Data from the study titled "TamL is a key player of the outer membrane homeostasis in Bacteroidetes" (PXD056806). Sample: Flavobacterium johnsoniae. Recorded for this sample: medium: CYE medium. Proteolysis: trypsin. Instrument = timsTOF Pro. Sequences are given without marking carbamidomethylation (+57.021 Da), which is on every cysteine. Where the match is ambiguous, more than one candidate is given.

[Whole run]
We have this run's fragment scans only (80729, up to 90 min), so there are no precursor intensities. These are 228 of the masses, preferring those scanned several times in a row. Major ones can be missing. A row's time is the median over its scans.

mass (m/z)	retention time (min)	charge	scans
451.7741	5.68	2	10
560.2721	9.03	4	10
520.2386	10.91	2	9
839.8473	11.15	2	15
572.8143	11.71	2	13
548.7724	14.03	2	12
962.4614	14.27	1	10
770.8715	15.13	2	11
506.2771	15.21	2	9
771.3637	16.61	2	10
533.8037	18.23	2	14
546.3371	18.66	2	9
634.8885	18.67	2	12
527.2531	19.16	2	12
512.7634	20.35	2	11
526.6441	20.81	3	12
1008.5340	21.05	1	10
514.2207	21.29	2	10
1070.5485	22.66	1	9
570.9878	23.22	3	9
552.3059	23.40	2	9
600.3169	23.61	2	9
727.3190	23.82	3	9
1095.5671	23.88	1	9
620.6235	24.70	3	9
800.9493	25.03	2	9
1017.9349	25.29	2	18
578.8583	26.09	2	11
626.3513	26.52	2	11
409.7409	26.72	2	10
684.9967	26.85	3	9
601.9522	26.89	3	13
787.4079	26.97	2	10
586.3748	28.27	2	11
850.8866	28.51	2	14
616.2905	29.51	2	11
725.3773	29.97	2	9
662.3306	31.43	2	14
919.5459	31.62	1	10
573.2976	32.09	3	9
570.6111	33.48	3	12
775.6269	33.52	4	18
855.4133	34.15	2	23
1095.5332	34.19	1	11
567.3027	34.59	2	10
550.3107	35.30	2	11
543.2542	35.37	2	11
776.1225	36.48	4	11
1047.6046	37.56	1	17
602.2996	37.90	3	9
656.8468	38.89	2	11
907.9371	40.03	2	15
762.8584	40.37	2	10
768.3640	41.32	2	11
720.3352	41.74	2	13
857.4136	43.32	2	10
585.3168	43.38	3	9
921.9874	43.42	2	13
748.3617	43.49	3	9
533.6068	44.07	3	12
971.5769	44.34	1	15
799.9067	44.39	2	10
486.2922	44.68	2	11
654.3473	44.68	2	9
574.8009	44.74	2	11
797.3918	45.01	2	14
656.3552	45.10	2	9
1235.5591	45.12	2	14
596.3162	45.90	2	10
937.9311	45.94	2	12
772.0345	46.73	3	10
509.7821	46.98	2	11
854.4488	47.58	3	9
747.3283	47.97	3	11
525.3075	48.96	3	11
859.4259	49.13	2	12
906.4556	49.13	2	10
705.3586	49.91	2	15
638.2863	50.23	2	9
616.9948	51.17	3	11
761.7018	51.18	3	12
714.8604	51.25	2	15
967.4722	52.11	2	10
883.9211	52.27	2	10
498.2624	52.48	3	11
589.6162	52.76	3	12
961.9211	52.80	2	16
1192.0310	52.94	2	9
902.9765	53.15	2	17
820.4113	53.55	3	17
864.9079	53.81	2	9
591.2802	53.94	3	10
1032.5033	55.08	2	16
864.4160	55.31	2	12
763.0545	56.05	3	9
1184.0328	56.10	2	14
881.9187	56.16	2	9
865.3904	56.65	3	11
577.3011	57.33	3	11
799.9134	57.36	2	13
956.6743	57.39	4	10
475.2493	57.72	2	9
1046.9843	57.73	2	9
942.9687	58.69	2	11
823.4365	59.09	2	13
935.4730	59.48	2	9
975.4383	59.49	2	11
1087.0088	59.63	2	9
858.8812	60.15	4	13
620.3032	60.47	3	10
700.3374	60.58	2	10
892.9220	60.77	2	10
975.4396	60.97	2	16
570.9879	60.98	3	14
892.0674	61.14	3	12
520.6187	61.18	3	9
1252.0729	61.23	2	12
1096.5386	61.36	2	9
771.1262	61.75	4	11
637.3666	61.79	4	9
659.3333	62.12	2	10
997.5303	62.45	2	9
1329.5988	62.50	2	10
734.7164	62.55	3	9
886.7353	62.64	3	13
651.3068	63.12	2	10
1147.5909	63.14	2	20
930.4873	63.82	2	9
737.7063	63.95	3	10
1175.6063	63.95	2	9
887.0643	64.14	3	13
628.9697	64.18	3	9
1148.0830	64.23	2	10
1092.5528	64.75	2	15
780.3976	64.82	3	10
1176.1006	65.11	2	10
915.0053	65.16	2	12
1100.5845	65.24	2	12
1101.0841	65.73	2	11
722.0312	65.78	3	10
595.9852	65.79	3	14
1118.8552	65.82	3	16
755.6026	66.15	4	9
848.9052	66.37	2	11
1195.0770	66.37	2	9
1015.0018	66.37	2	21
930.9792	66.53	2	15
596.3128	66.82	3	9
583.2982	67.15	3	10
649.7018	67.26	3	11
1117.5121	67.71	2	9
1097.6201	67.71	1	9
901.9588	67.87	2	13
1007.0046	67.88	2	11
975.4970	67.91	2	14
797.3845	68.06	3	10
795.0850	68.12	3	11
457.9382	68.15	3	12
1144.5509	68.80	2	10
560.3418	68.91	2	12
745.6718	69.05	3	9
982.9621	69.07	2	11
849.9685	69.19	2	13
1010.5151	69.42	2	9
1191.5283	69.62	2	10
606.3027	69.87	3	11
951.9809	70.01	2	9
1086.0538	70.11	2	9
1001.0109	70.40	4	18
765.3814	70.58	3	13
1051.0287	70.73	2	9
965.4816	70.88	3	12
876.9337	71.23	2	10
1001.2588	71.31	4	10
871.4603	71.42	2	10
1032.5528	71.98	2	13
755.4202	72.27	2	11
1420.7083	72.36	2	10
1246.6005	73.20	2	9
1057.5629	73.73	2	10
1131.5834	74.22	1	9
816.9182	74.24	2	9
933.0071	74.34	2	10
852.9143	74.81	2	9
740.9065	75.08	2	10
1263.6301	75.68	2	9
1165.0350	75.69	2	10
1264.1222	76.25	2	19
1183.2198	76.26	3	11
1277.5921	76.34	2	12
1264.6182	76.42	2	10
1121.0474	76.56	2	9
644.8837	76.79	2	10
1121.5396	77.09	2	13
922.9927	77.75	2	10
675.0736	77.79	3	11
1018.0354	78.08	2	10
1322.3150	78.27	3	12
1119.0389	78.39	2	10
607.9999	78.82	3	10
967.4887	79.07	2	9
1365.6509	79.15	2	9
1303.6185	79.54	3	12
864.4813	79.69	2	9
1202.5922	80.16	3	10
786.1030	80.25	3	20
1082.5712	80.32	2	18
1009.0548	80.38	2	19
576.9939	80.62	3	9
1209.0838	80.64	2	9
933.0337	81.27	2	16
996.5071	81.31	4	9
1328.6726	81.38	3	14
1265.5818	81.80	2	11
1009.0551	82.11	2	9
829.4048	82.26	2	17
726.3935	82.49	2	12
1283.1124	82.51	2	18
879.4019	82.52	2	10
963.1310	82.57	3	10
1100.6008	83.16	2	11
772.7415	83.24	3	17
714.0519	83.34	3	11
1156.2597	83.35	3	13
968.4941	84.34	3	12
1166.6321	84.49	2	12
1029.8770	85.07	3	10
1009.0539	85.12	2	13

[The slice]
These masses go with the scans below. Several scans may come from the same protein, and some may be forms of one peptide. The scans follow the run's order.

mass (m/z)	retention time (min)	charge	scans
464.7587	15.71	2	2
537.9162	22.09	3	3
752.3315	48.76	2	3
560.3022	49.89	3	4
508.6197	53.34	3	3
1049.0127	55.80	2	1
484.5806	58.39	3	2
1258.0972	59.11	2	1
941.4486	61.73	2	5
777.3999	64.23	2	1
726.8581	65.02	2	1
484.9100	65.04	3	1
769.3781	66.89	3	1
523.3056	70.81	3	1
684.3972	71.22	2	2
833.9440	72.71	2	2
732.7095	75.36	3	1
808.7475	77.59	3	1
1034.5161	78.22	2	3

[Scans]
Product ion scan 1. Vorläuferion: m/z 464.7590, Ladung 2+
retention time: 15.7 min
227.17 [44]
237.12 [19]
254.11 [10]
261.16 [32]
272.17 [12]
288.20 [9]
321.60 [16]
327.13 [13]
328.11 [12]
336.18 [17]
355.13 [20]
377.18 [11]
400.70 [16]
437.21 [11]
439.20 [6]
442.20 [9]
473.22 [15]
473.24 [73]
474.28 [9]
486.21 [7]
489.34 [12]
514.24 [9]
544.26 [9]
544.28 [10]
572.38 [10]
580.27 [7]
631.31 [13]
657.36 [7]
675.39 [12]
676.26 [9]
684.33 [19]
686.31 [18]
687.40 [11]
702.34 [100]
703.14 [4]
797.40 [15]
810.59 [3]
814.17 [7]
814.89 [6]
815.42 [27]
Peptide: LLASAPDNK
Reliability: 0.99
Source protein: TonB-dependent receptor (Fjoh_2466, A5FH32)
Peak assignments:
- 227.17: b2
- 237.12: y4++
- 261.16: y2
- 327.13: int. PDN
- 473.24: y4
- 544.28: y5
- 631.31: y6
- 684.33: y7-H2O
- 702.34: y7
- 815.42: y8

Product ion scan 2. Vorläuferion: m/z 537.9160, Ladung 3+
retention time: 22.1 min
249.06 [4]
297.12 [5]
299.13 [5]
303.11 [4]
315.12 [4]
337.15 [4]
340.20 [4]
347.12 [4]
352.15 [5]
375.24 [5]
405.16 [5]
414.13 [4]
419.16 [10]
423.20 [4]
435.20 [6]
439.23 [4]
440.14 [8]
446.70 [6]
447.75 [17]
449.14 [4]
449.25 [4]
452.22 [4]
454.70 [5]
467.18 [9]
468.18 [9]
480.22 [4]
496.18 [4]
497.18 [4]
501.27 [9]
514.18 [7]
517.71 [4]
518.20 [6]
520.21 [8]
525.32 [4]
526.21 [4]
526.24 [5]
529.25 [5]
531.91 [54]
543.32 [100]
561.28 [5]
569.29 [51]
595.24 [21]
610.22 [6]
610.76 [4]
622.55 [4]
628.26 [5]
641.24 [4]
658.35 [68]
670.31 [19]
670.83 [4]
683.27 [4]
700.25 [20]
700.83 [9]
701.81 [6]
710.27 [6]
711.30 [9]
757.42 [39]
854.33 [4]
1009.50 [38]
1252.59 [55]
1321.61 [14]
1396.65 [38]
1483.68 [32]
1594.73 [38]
Peptide: QSGSDGADHVDPASLR
Reliability: 0.99
Source protein: TonB-dependent receptor (Fjoh_2466, A5FH32)
Peak assignments:
- 347.12: int. SGSD
- 375.24: y3
- 419.16: b9-H2O++
- 423.20: int. ADHV
- 439.23: y8-NH3++
- 447.75: y8++
- 467.18: int. DHVD
- 514.18: b6-H2O
- 525.32: y5-H2O
- 526.21: b11-H2O++
- 531.91: precursor-H2O+++
- 543.32: y5
- 569.29: y11++
- 658.35: y6
- 670.31: y13++
- 700.25: b8-H2O
- 757.42: y7
- 1009.50: y9
- 1252.59: y12
- 1321.61: y13-H2O
- 1396.65: y14
- 1483.68: y15

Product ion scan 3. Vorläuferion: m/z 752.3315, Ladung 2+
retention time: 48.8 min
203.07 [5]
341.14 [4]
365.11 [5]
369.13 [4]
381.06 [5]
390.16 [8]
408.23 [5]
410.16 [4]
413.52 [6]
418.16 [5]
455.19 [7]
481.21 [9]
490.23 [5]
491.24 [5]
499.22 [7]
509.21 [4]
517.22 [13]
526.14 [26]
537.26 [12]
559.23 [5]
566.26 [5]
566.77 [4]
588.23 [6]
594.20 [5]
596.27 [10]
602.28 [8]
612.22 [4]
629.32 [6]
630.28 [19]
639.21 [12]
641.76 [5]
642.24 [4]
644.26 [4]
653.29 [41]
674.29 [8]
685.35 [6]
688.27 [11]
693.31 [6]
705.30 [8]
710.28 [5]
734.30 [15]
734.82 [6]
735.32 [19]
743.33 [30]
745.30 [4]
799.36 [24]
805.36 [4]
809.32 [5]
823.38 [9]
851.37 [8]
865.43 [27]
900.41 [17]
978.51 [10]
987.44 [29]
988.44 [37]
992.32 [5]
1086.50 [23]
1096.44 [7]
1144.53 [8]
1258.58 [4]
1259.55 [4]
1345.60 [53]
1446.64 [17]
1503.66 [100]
Peptide: GTSN[Deamidated]GVSTDFEGGFK
Reliability: 0.95
Source protein: TonB-dependent receptor (Fjoh_2466, A5FH32)
Peak assignments:
- 390.16: a5
- 408.23: y4
- 418.16: b5
- 499.22: b6-H2O
- 517.22: b6
- 537.26: y5
- 688.27: b8-NH3
- 705.30: b8
- 743.33: precursor-H2O++
- 799.36: y7
- 900.41: y8
- 987.44: y9
- 1086.50: y10
- 1096.44: b11
- 1258.58: y12
- 1345.60: y13
- 1446.64: y14
- 1503.66: precursor

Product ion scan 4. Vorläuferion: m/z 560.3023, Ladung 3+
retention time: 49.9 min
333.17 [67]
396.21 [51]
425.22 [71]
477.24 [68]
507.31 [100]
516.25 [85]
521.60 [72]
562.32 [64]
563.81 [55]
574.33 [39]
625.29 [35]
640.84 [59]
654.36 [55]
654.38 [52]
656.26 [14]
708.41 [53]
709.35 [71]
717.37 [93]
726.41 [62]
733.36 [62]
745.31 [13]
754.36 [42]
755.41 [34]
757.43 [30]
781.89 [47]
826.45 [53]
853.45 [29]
Peptide: VKNGPLDEATFFGKR
Reliability: 0.90
Source protein: TonB-dependent receptor (Fjoh_2466, A5FH32)
Peak assignments:
- 507.31: y4
- 640.84: y11++
- 654.38: y5
- 717.37: y13-H2O++
- 755.41: y6
- 781.89: y14-NH3++
- 826.45: y7
- 853.45: b8

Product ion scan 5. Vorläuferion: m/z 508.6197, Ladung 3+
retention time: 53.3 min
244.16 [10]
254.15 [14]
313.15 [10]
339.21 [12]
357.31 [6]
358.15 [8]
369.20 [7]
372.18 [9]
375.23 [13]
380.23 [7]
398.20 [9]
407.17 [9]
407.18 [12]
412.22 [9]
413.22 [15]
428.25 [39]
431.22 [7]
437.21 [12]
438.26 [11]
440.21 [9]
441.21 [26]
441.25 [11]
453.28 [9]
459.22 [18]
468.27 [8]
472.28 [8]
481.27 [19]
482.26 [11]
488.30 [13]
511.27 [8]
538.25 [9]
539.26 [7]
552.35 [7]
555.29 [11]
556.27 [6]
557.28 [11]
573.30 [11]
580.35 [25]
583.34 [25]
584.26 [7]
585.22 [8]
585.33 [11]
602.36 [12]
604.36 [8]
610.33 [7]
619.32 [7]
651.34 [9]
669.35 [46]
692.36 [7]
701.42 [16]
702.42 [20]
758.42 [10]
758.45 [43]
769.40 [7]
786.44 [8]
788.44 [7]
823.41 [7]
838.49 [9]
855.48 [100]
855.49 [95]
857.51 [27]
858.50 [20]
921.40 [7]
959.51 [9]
Peptide: DKAGSPLPGVNIVEK
Reliability: 0.99
Source protein: TonB-dependent receptor (Fjoh_2466, A5FH32)
Peak assignments:
- 254.15: int. PGV
- 313.15: int. AGSP
- 375.23: y3
- 412.22: b9++
- 428.25: y8++
- 441.21: b5-H2O
- 459.22: b5
- 481.27: int. PGVNI
- 488.30: y4
- 556.27: b6
- 585.33: y5-NH3
- 602.36: y5
- 651.34: b7-H2O
- 669.35: b7
- 701.42: y6
- 758.45: y7
- 855.49: y8

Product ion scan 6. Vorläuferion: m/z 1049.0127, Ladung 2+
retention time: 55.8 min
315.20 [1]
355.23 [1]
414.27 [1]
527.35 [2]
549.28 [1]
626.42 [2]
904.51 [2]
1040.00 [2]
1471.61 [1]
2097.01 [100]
Peptide: SKVVLVDYADEDDVYNPR
Reliability: 0.90
Source protein: TonB-dependent receptor (Fjoh_2466, A5FH32)
Peak assignments:
- 315.20: b3
- 414.27: b4
- 549.28: y4
- 626.42: b6
- 904.51: b8
- 1040.00: precursor-H2O++
- 1471.61: y12
- 2097.01: precursor

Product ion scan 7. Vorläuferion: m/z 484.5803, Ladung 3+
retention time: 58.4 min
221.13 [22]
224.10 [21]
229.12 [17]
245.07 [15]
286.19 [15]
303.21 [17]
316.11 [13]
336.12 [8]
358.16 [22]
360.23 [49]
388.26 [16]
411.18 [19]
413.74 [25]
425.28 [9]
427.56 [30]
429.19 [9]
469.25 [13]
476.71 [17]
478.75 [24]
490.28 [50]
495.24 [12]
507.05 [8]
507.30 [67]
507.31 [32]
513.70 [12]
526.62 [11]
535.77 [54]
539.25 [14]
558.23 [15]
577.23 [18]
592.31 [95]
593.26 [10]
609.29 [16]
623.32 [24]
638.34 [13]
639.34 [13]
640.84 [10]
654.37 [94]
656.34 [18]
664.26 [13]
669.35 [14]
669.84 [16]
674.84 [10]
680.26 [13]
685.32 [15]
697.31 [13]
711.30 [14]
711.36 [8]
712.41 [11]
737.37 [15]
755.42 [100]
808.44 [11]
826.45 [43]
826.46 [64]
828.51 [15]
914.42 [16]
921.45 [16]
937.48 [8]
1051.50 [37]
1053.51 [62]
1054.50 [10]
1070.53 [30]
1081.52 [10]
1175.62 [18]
Against scan 4, this peptide measures about 227.17 Da lighter. Recurring here: scan 4's y4, y5, y6, y7 and y11++.
Peptide: NGPLDEATFFGKR
Reliability: 0.99
Source protein: TonB-dependent receptor (Fjoh_2466, A5FH32)
Peak assignments:
- 229.12: int. LD
- 286.19: y2-NH3
- 303.21: y2
- 316.11: int. DEA
- 358.16: int. LDE
- 360.23: y3
- 413.74: y7++
- 427.56: y11+++
- 469.25: y8-H2O++
- 490.28: y4-NH3
- 507.30: y4
- 535.77: y9++
- 592.31: y10++
- 640.84: y11++
- 654.37: y5
- 669.35: y12++
- 669.84: y12++ iso1
- 697.31: b7
- 755.42: y6
- 808.44: y7-H2O
- 826.46: y7
- 937.48: y8-H2O
- 1053.51: y9-NH3
- 1070.53: y9

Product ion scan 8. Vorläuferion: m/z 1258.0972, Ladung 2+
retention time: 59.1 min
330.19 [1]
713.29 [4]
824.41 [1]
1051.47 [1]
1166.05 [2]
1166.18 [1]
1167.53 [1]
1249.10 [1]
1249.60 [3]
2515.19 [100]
Peptide: SPHEFDAGGHSLLQNTTNFDISK
Reliability: 0.60
Lower-ranked matches: other (prob. 0.40)
Source protein: TonB-dependent receptor (Fjoh_2466, A5FH32), if the peptide is right
Peak assignments:
- 713.29: b6
- 824.41: y7
- 1166.05: y21++
- 1249.10: precursor-H2O++
- 1249.60: precursor-NH3++
- 2515.19: precursor

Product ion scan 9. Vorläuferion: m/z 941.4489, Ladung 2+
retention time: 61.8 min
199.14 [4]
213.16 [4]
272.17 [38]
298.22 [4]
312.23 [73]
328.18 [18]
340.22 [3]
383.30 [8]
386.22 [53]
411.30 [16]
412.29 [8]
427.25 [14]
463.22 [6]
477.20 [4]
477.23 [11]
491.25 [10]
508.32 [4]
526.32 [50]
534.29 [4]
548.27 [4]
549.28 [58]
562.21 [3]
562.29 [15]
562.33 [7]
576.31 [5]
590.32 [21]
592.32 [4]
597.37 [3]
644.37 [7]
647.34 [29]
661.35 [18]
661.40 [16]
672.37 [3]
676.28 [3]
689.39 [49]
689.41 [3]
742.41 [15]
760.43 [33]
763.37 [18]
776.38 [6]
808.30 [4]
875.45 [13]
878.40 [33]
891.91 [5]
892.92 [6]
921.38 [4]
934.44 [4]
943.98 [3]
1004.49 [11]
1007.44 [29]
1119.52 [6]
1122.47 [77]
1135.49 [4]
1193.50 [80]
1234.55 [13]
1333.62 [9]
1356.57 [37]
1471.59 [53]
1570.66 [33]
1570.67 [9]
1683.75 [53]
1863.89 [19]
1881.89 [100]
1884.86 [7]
Against scan 6, this peptide measures about 215.13 Da lighter. Shared peaks include that scan's y4 and y12. Moved by the same mass: that scan's b4 to 199.14 (b2 here), b6 to 411.30 (b4 here), b8 to 689.39 (b6 here).
Peptide: VVLVDYADEDDVYNPR
Reliability: 0.99
Source protein: TonB-dependent receptor (Fjoh_2466, A5FH32)
Peak assignments:
- 199.14: b2
- 213.16: int. VL
- 272.17: y2
- 312.23: b3
- 328.18: int. LVD
- 383.30: a4
- 386.22: y3
- 411.30: b4
- 427.25: int. VLVD
- 491.25: int. LVDY
- 508.32: b5-H2O
- 526.32: b5
- 549.28: y4
- 661.40: a6
- 689.39: b6
- 742.41: b7-H2O
- 760.43: b7
- 763.37: y6
- 875.45: b8
- 878.40: y7
- 891.91: y15++
- 1004.49: b9
- 1007.44: y8
- 1119.52: b10
- 1122.47: y9
- 1193.50: y10
- 1234.55: b11
- 1333.62: b12
- 1356.57: y11
- 1471.59: y12
- 1570.66: y13
- 1683.75: y14
- 1881.89: precursor

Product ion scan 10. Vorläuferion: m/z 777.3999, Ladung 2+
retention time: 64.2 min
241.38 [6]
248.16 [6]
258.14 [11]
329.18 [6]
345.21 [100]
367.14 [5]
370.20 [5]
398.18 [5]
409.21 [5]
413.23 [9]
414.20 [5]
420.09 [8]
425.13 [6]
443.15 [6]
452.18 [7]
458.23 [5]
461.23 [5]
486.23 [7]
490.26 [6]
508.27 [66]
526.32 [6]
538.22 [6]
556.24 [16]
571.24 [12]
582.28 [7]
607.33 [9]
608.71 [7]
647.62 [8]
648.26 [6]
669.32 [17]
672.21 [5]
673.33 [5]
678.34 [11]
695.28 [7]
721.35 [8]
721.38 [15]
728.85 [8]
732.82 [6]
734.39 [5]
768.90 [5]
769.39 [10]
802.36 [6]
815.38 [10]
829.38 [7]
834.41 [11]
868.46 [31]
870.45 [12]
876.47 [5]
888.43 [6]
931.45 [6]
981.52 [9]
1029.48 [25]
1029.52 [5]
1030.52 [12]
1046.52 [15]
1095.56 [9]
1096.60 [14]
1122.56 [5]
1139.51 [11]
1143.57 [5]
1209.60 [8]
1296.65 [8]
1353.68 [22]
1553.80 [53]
Peptide: SIGSNNLFNVYPTK
Reliability: 0.99
Source protein: TonB-dependent receptor (Fjoh_2466, A5FH32)
Peak assignments:
- 248.16: y2
- 258.14: b3
- 345.21: y3
- 490.26: y4-H2O
- 508.27: y4
- 556.24: b6-NH3
- 607.33: y5
- 669.32: b7-NH3
- 721.38: y6
- 868.46: y7
- 1046.52: b10
- 1209.60: b11
- 1296.65: y11
- 1353.68: y12

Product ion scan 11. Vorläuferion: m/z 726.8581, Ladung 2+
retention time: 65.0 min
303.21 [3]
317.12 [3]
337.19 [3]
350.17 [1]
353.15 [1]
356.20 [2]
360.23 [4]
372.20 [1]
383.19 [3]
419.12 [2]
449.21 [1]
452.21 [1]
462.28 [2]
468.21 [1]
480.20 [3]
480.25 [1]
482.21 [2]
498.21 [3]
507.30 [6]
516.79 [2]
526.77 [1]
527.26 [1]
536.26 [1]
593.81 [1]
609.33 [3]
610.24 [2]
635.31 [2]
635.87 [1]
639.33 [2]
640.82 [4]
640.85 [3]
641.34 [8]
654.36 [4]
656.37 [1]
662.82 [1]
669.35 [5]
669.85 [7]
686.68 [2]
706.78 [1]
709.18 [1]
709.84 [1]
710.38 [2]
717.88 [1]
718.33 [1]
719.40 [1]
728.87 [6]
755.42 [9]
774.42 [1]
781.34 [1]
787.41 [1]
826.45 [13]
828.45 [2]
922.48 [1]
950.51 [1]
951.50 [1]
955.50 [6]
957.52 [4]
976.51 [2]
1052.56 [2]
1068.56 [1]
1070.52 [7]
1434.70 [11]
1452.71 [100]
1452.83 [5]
Against scan 7, the neutral mass is about 0.98 Da heavier. Shared peaks include scan 7's y3, y4, y5, y6, y7, y9, y11++ and y12++.
Peptide: N[Deamidated]GPLDEATFFGKR
Reliability: 0.99
Source protein: TonB-dependent receptor (Fjoh_2466, A5FH32)
Peak assignments:
- 303.21: y2
- 360.23: y3
- 383.19: b4
- 480.20: b5-H2O
- 480.25: int. FFGK
- 498.21: b5
- 507.30: y4
- 526.77: y9-H2O++
- 527.26: y9-NH3++
- 610.24: b6-NH3
- 640.82: y11++
- 654.36: y5
- 669.35: y12++
- 669.85: y12++ iso1
- 718.33: precursor-NH3++
- 755.42: y6
- 781.34: b8-H2O
- 826.45: y7
- 955.50: y8
- 1070.52: y9
- 1452.71: precursor

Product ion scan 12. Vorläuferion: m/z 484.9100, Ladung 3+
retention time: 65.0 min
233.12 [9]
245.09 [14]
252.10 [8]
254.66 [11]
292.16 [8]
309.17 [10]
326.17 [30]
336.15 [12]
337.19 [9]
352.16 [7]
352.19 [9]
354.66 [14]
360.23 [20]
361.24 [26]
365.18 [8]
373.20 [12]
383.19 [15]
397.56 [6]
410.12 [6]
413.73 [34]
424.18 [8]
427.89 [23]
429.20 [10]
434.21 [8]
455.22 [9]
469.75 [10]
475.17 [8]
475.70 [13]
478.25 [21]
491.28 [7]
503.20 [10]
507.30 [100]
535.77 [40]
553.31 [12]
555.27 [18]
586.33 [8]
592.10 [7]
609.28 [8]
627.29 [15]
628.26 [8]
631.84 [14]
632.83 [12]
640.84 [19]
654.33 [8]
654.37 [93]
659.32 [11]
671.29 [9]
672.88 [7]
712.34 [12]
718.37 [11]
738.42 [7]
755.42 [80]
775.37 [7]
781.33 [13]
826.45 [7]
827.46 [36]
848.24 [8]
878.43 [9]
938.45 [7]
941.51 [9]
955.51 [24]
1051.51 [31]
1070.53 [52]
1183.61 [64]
The same neutral mass as scan 11, at another charge and at about the same time. The peaks in common include scan 11's b4, y3, y4, y5, y6, y7 and y9.
Peptide: N[Deamidated]GPLDEATFFGKR
Reliability: 0.98
Source protein: TonB-dependent receptor (Fjoh_2466, A5FH32)
Peak assignments:
- 252.10: b3-H2O
- 326.17: int. PLD
- 360.23: y3
- 365.18: b4-H2O
- 383.19: b4
- 413.73: y7++
- 429.20: int. LDEA
- 455.22: int. PLDE
- 478.25: y8++
- 507.30: y4
- 535.77: y9++
- 640.84: y11++
- 654.37: y5
- 755.42: y6
- 781.33: b8-H2O
- 826.45: y7
- 1070.53: y9
- 1183.61: y10

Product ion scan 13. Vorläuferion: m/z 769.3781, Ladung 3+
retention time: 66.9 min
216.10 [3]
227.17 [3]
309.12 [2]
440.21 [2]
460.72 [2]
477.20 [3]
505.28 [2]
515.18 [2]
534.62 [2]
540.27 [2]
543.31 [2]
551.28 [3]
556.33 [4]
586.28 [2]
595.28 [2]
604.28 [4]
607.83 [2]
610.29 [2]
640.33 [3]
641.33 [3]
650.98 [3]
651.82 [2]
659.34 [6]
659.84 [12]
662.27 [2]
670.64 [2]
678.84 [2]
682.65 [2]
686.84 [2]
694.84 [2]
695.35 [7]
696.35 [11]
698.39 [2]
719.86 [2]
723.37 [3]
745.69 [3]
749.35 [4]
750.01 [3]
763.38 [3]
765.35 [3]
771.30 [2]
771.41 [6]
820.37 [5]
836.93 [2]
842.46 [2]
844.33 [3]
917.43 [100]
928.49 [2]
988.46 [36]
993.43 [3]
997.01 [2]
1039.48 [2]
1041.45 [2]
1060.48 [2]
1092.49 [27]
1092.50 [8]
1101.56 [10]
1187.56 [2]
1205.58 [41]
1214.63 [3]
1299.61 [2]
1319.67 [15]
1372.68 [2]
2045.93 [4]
Peptide: TNFNASGATEVLLAPNDSEVTR
Reliability: 0.90
Source protein: TonB-dependent receptor (Fjoh_2466, A5FH32)
Peak assignments:
- 216.10: b2
- 477.20: b4
- 551.28: y10++
- 607.83: y11++
- 763.38: precursor-H2O+++
- 820.37: y7
- 917.43: y8
- 988.46: y9
- 993.43: b10
- 1092.50: b11
- 1101.56: y10
- 1187.56: b12-H2O
- 1205.58: b12
- 1214.63: y11
- 1372.68: b14-NH3

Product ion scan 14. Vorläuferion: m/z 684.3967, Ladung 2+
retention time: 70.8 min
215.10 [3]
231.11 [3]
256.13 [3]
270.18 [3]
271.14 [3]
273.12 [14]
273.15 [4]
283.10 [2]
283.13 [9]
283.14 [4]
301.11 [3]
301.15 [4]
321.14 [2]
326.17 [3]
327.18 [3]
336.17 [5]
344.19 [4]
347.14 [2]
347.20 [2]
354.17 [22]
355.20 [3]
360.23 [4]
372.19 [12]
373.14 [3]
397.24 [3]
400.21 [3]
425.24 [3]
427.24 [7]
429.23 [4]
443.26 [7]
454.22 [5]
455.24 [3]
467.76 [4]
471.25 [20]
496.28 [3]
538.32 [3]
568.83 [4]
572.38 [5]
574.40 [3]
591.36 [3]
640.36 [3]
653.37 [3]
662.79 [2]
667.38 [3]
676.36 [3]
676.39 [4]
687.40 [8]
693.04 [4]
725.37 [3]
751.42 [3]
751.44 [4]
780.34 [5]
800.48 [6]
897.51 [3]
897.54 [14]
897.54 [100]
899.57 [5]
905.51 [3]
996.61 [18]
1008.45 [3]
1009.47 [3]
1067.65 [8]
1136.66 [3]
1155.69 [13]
Peptide: VNSAVPIDVINVK
Reliability: 0.99
Source protein: TonB-dependent receptor (Fjoh_2466, A5FH32)
Peak assignments:
- 215.10: int. DV
- 273.12: int. NSA
- 273.15: a3
- 283.14: b3-H2O
- 301.15: b3
- 326.17: int. PID
- 344.19: a4
- 354.17: b4-H2O
- 360.23: y3
- 372.19: b4
- 443.26: a5
- 454.22: b5-NH3
- 471.25: b5
- 538.32: int. PIDVI
- 568.83: y11-H2O++
- 572.38: y5
- 687.40: y6
- 800.48: y7
- 897.54: y8
- 996.61: y9
- 1067.65: y10
- 1136.66: y11-H2O

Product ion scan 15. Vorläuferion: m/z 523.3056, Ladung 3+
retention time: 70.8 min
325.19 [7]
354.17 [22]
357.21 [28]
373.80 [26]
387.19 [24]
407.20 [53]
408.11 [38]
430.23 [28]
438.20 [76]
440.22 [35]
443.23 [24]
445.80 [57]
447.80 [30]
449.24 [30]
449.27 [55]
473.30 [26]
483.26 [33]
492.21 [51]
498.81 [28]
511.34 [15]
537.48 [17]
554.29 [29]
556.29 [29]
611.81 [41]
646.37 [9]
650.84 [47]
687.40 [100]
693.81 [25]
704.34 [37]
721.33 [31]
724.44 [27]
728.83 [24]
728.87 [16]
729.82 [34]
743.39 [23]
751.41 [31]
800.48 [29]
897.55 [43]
Against scan 14, the neutral mass is about 200.12 Da heavier. Shared peaks include that scan's y6, y7 and y8.
Peptide: TVVNSAVPIDVINVK
Reliability: 0.90
Source protein: TonB-dependent receptor (Fjoh_2466, A5FH32)
Peak assignments:
- 449.27: y8++
- 473.30: y4
- 483.26: b5-H2O
- 498.81: y9++
- 554.29: b6-H2O
- 687.40: y6
- 751.41: b8-NH3
- 800.48: y7
- 897.55: y8

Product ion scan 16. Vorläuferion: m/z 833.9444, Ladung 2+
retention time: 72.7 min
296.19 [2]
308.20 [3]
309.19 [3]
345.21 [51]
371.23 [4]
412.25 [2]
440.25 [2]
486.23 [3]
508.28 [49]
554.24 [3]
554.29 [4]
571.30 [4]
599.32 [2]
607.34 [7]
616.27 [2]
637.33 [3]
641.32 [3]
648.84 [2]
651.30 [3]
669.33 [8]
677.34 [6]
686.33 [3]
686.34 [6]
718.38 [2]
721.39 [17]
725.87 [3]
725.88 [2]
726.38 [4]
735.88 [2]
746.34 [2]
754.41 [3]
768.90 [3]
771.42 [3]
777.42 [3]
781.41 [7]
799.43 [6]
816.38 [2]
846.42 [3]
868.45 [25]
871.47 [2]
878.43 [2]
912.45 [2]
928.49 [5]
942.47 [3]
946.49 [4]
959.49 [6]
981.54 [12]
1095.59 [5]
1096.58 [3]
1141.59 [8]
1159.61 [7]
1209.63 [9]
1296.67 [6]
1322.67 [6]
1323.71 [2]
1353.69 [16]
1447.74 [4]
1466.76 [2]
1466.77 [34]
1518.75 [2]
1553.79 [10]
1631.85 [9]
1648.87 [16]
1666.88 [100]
Relative to scan 10, the neutral mass is about 113.09 Da heavier. Recurring here: that scan's y3, y4, y5, y6, y7, y11 and y12. Moved by the same mass: scan 10's b3 to 371.23 (b4 here), b10 to 1159.61 (b11 here), b11 to 1322.67 (b12 here).
Peptide: LSIGSNNLFNVYPTK
Reliability: 0.99
Source protein: TonB-dependent receptor (Fjoh_2466, A5FH32)
Peak assignments:
- 296.19: b3-H2O
- 345.21: y3
- 371.23: b4
- 440.25: b5-H2O
- 508.28: y4
- 554.29: b6-H2O
- 607.34: y5
- 648.84: y11++
- 669.33: b7-NH3
- 677.34: y12++
- 686.34: b7
- 721.39: y6
- 768.90: y14-NH3++
- 781.41: b8-H2O
- 799.43: b8
- 868.45: y7
- 928.49: b9-H2O
- 946.49: b9
- 981.54: y8
- 1095.59: y9
- 1141.59: b11-H2O
- 1159.61: b11
- 1209.63: y10
- 1296.67: y11
- 1322.67: b12
- 1353.69: y12
- 1466.77: y13
- 1553.79: y14
- 1666.88: precursor

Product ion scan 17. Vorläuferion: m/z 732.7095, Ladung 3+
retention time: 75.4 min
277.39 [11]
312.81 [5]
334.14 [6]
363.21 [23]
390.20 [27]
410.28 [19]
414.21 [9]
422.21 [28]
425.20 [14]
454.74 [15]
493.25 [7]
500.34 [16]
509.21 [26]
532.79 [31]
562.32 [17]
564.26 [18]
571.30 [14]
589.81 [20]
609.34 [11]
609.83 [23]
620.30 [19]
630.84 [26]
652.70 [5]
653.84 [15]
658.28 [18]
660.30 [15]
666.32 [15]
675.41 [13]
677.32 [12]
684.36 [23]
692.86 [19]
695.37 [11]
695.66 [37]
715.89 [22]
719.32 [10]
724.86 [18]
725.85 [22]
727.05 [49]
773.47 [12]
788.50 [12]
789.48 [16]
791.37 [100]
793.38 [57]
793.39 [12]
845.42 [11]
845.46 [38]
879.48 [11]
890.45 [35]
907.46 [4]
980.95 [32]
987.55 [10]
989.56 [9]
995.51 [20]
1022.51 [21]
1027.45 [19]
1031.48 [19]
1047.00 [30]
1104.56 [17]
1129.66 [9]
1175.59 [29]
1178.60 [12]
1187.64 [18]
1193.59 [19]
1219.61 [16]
Peptide: KAFDFGQLNATLVGNINDMK
Reliability: 0.90
Source protein: TonB-dependent receptor (Fjoh_2466, A5FH32)
Peak assignments:
- 493.25: y9-H2O++
- 620.30: y5
- 653.84: b12++
- 666.32: b6
- 692.86: y13-H2O++
- 791.37: y7
- 845.46: b16++
- 907.46: b8
- 1104.56: y10
- 1175.59: b11-H2O
- 1193.59: b11

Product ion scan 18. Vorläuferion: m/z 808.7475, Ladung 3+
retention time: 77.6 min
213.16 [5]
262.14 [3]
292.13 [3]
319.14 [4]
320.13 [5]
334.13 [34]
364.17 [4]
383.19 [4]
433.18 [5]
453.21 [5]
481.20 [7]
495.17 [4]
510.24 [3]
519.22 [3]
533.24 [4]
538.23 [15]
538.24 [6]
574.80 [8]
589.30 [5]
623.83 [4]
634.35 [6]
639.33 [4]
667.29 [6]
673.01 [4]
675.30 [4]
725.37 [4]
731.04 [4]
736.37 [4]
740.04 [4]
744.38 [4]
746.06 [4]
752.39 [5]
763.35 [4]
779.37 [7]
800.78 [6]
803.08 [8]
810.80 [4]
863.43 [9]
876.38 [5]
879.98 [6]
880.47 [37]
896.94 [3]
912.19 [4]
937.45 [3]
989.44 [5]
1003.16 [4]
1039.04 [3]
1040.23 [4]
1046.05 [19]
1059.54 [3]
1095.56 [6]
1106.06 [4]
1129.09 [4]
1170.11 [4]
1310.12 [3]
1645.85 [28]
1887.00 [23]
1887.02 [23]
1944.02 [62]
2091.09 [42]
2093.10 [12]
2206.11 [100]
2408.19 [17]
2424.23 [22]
Peptide: AFDFGQLNATLVGNINDMKIDK
Reliability: 0.90
Source protein: TonB-dependent receptor (Fjoh_2466, A5FH32)
Peak assignments:
- 262.14: y2
- 320.13: int. DFG
- 334.13: b3
- 453.21: a4
- 481.20: b4
- 538.23: b5
- 623.83: y11++
- 634.35: y5
- 779.37: b7
- 803.08: precursor-NH3+++
- 863.43: y7
- 876.38: b8-NH3
- 879.98: y16++
- 1046.05: y19++
- 1645.85: y15
- 1887.00: y17
- 1944.02: y18
- 2091.09: y19
- 2206.11: y20
- 2424.23: precursor

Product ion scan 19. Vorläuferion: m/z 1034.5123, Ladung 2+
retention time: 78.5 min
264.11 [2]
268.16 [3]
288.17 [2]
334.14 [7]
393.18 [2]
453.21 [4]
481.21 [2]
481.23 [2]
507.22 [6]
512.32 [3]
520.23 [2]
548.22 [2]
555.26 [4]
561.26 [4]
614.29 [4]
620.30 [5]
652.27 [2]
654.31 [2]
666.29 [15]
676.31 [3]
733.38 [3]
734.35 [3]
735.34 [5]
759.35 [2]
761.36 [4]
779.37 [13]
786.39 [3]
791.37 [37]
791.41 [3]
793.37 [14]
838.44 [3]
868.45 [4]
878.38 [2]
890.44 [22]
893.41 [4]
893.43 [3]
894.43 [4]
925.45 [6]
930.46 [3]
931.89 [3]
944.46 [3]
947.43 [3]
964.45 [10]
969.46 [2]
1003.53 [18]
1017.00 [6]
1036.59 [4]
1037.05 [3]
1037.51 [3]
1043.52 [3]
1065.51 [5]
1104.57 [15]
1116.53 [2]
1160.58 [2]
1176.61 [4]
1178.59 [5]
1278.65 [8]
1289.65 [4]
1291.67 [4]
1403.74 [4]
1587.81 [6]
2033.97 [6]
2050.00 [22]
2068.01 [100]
Relative to scan 17, the neutral mass is about 128.10 Da lighter. Recurring here: scan 17's y5, y7 and y10. Moved by the same mass: that scan's b8 to 779.37 (b7 here), b11 to 1065.51 (b10 here).
Peptide: AFDFGQLNATLVGNINDMK
Reliability: 0.99
Source protein: TonB-dependent receptor (Fjoh_2466, A5FH32)
Peak assignments:
- 334.14: b3
- 393.18: y3
- 453.21: a4
- 481.21: b4
- 507.22: y4
- 620.30: y5
- 666.29: b6
- 734.35: y6
- 761.36: b7-H2O
- 779.37: b7
- 791.37: y7
- 890.44: y8
- 893.41: b8
- 925.45: y17++
- 947.43: b9-NH3
- 964.45: b9
- 1003.53: y9
- 1037.51: a10
- 1065.51: b10
- 1104.57: y10
- 1160.58: b11-H2O
- 1178.59: b11
- 1289.65: y12
- 1587.81: y15
- 2068.01: precursor

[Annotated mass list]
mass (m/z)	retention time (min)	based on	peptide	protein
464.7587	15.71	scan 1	LLASAPDNK	TonB-dependent receptor (A5FH32)
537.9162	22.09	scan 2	QSGSDGADHVDPASLR	TonB-dependent receptor (A5FH32)
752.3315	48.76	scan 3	GTSN[Deamidated]GVSTDFEGGFK	TonB-dependent receptor (A5FH32)
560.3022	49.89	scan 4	VKNGPLDEATFFGKR	TonB-dependent receptor (A5FH32)
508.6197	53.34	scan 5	DKAGSPLPGVNIVEK	TonB-dependent receptor (A5FH32)
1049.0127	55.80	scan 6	SKVVLVDYADEDDVYNPR	TonB-dependent receptor (A5FH32)
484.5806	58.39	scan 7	NGPLDEATFFGKR	TonB-dependent receptor (A5FH32)
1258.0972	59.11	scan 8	SPHEFDAGGHSLLQNTTNFDISK (uncertain)	TonB-dependent receptor (A5FH32), if the peptide is right
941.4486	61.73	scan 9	VVLVDYADEDDVYNPR	TonB-dependent receptor (A5FH32)
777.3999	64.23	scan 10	SIGSNNLFNVYPTK	TonB-dependent receptor (A5FH32)
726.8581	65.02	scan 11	N[Deamidated]GPLDEATFFGKR	TonB-dependent receptor (A5FH32)
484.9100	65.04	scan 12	N[Deamidated]GPLDEATFFGKR	TonB-dependent receptor (A5FH32)
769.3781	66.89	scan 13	TNFNASGATEVLLAPNDSEVTR	TonB-dependent receptor (A5FH32)
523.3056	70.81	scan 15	TVVNSAVPIDVINVK	TonB-dependent receptor (A5FH32)
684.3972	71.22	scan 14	VNSAVPIDVINVK	TonB-dependent receptor (A5FH32)
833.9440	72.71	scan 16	LSIGSNNLFNVYPTK	TonB-dependent receptor (A5FH32)
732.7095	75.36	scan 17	KAFDFGQLNATLVGNINDMK	TonB-dependent receptor (A5FH32)
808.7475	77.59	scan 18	AFDFGQLNATLVGNINDMKIDK	TonB-dependent receptor (A5FH32)
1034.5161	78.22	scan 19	AFDFGQLNATLVGNINDMK	TonB-dependent receptor (A5FH32)

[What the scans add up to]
- Scans 1, 2, 3, 4, 5, 6, 7, 9, 10, 11, 12, 13, 14, 15, 16, 17, 18 and 19: 16 peptides of TonB-dependent receptor (Fjoh_2466, A5FH32). These scans cover residues 28-57, 110-124, 151-166, 632-653, 734-771, 776-784, 806-823 and 840-854 of its 887 residues. Scan 8 may belong here too.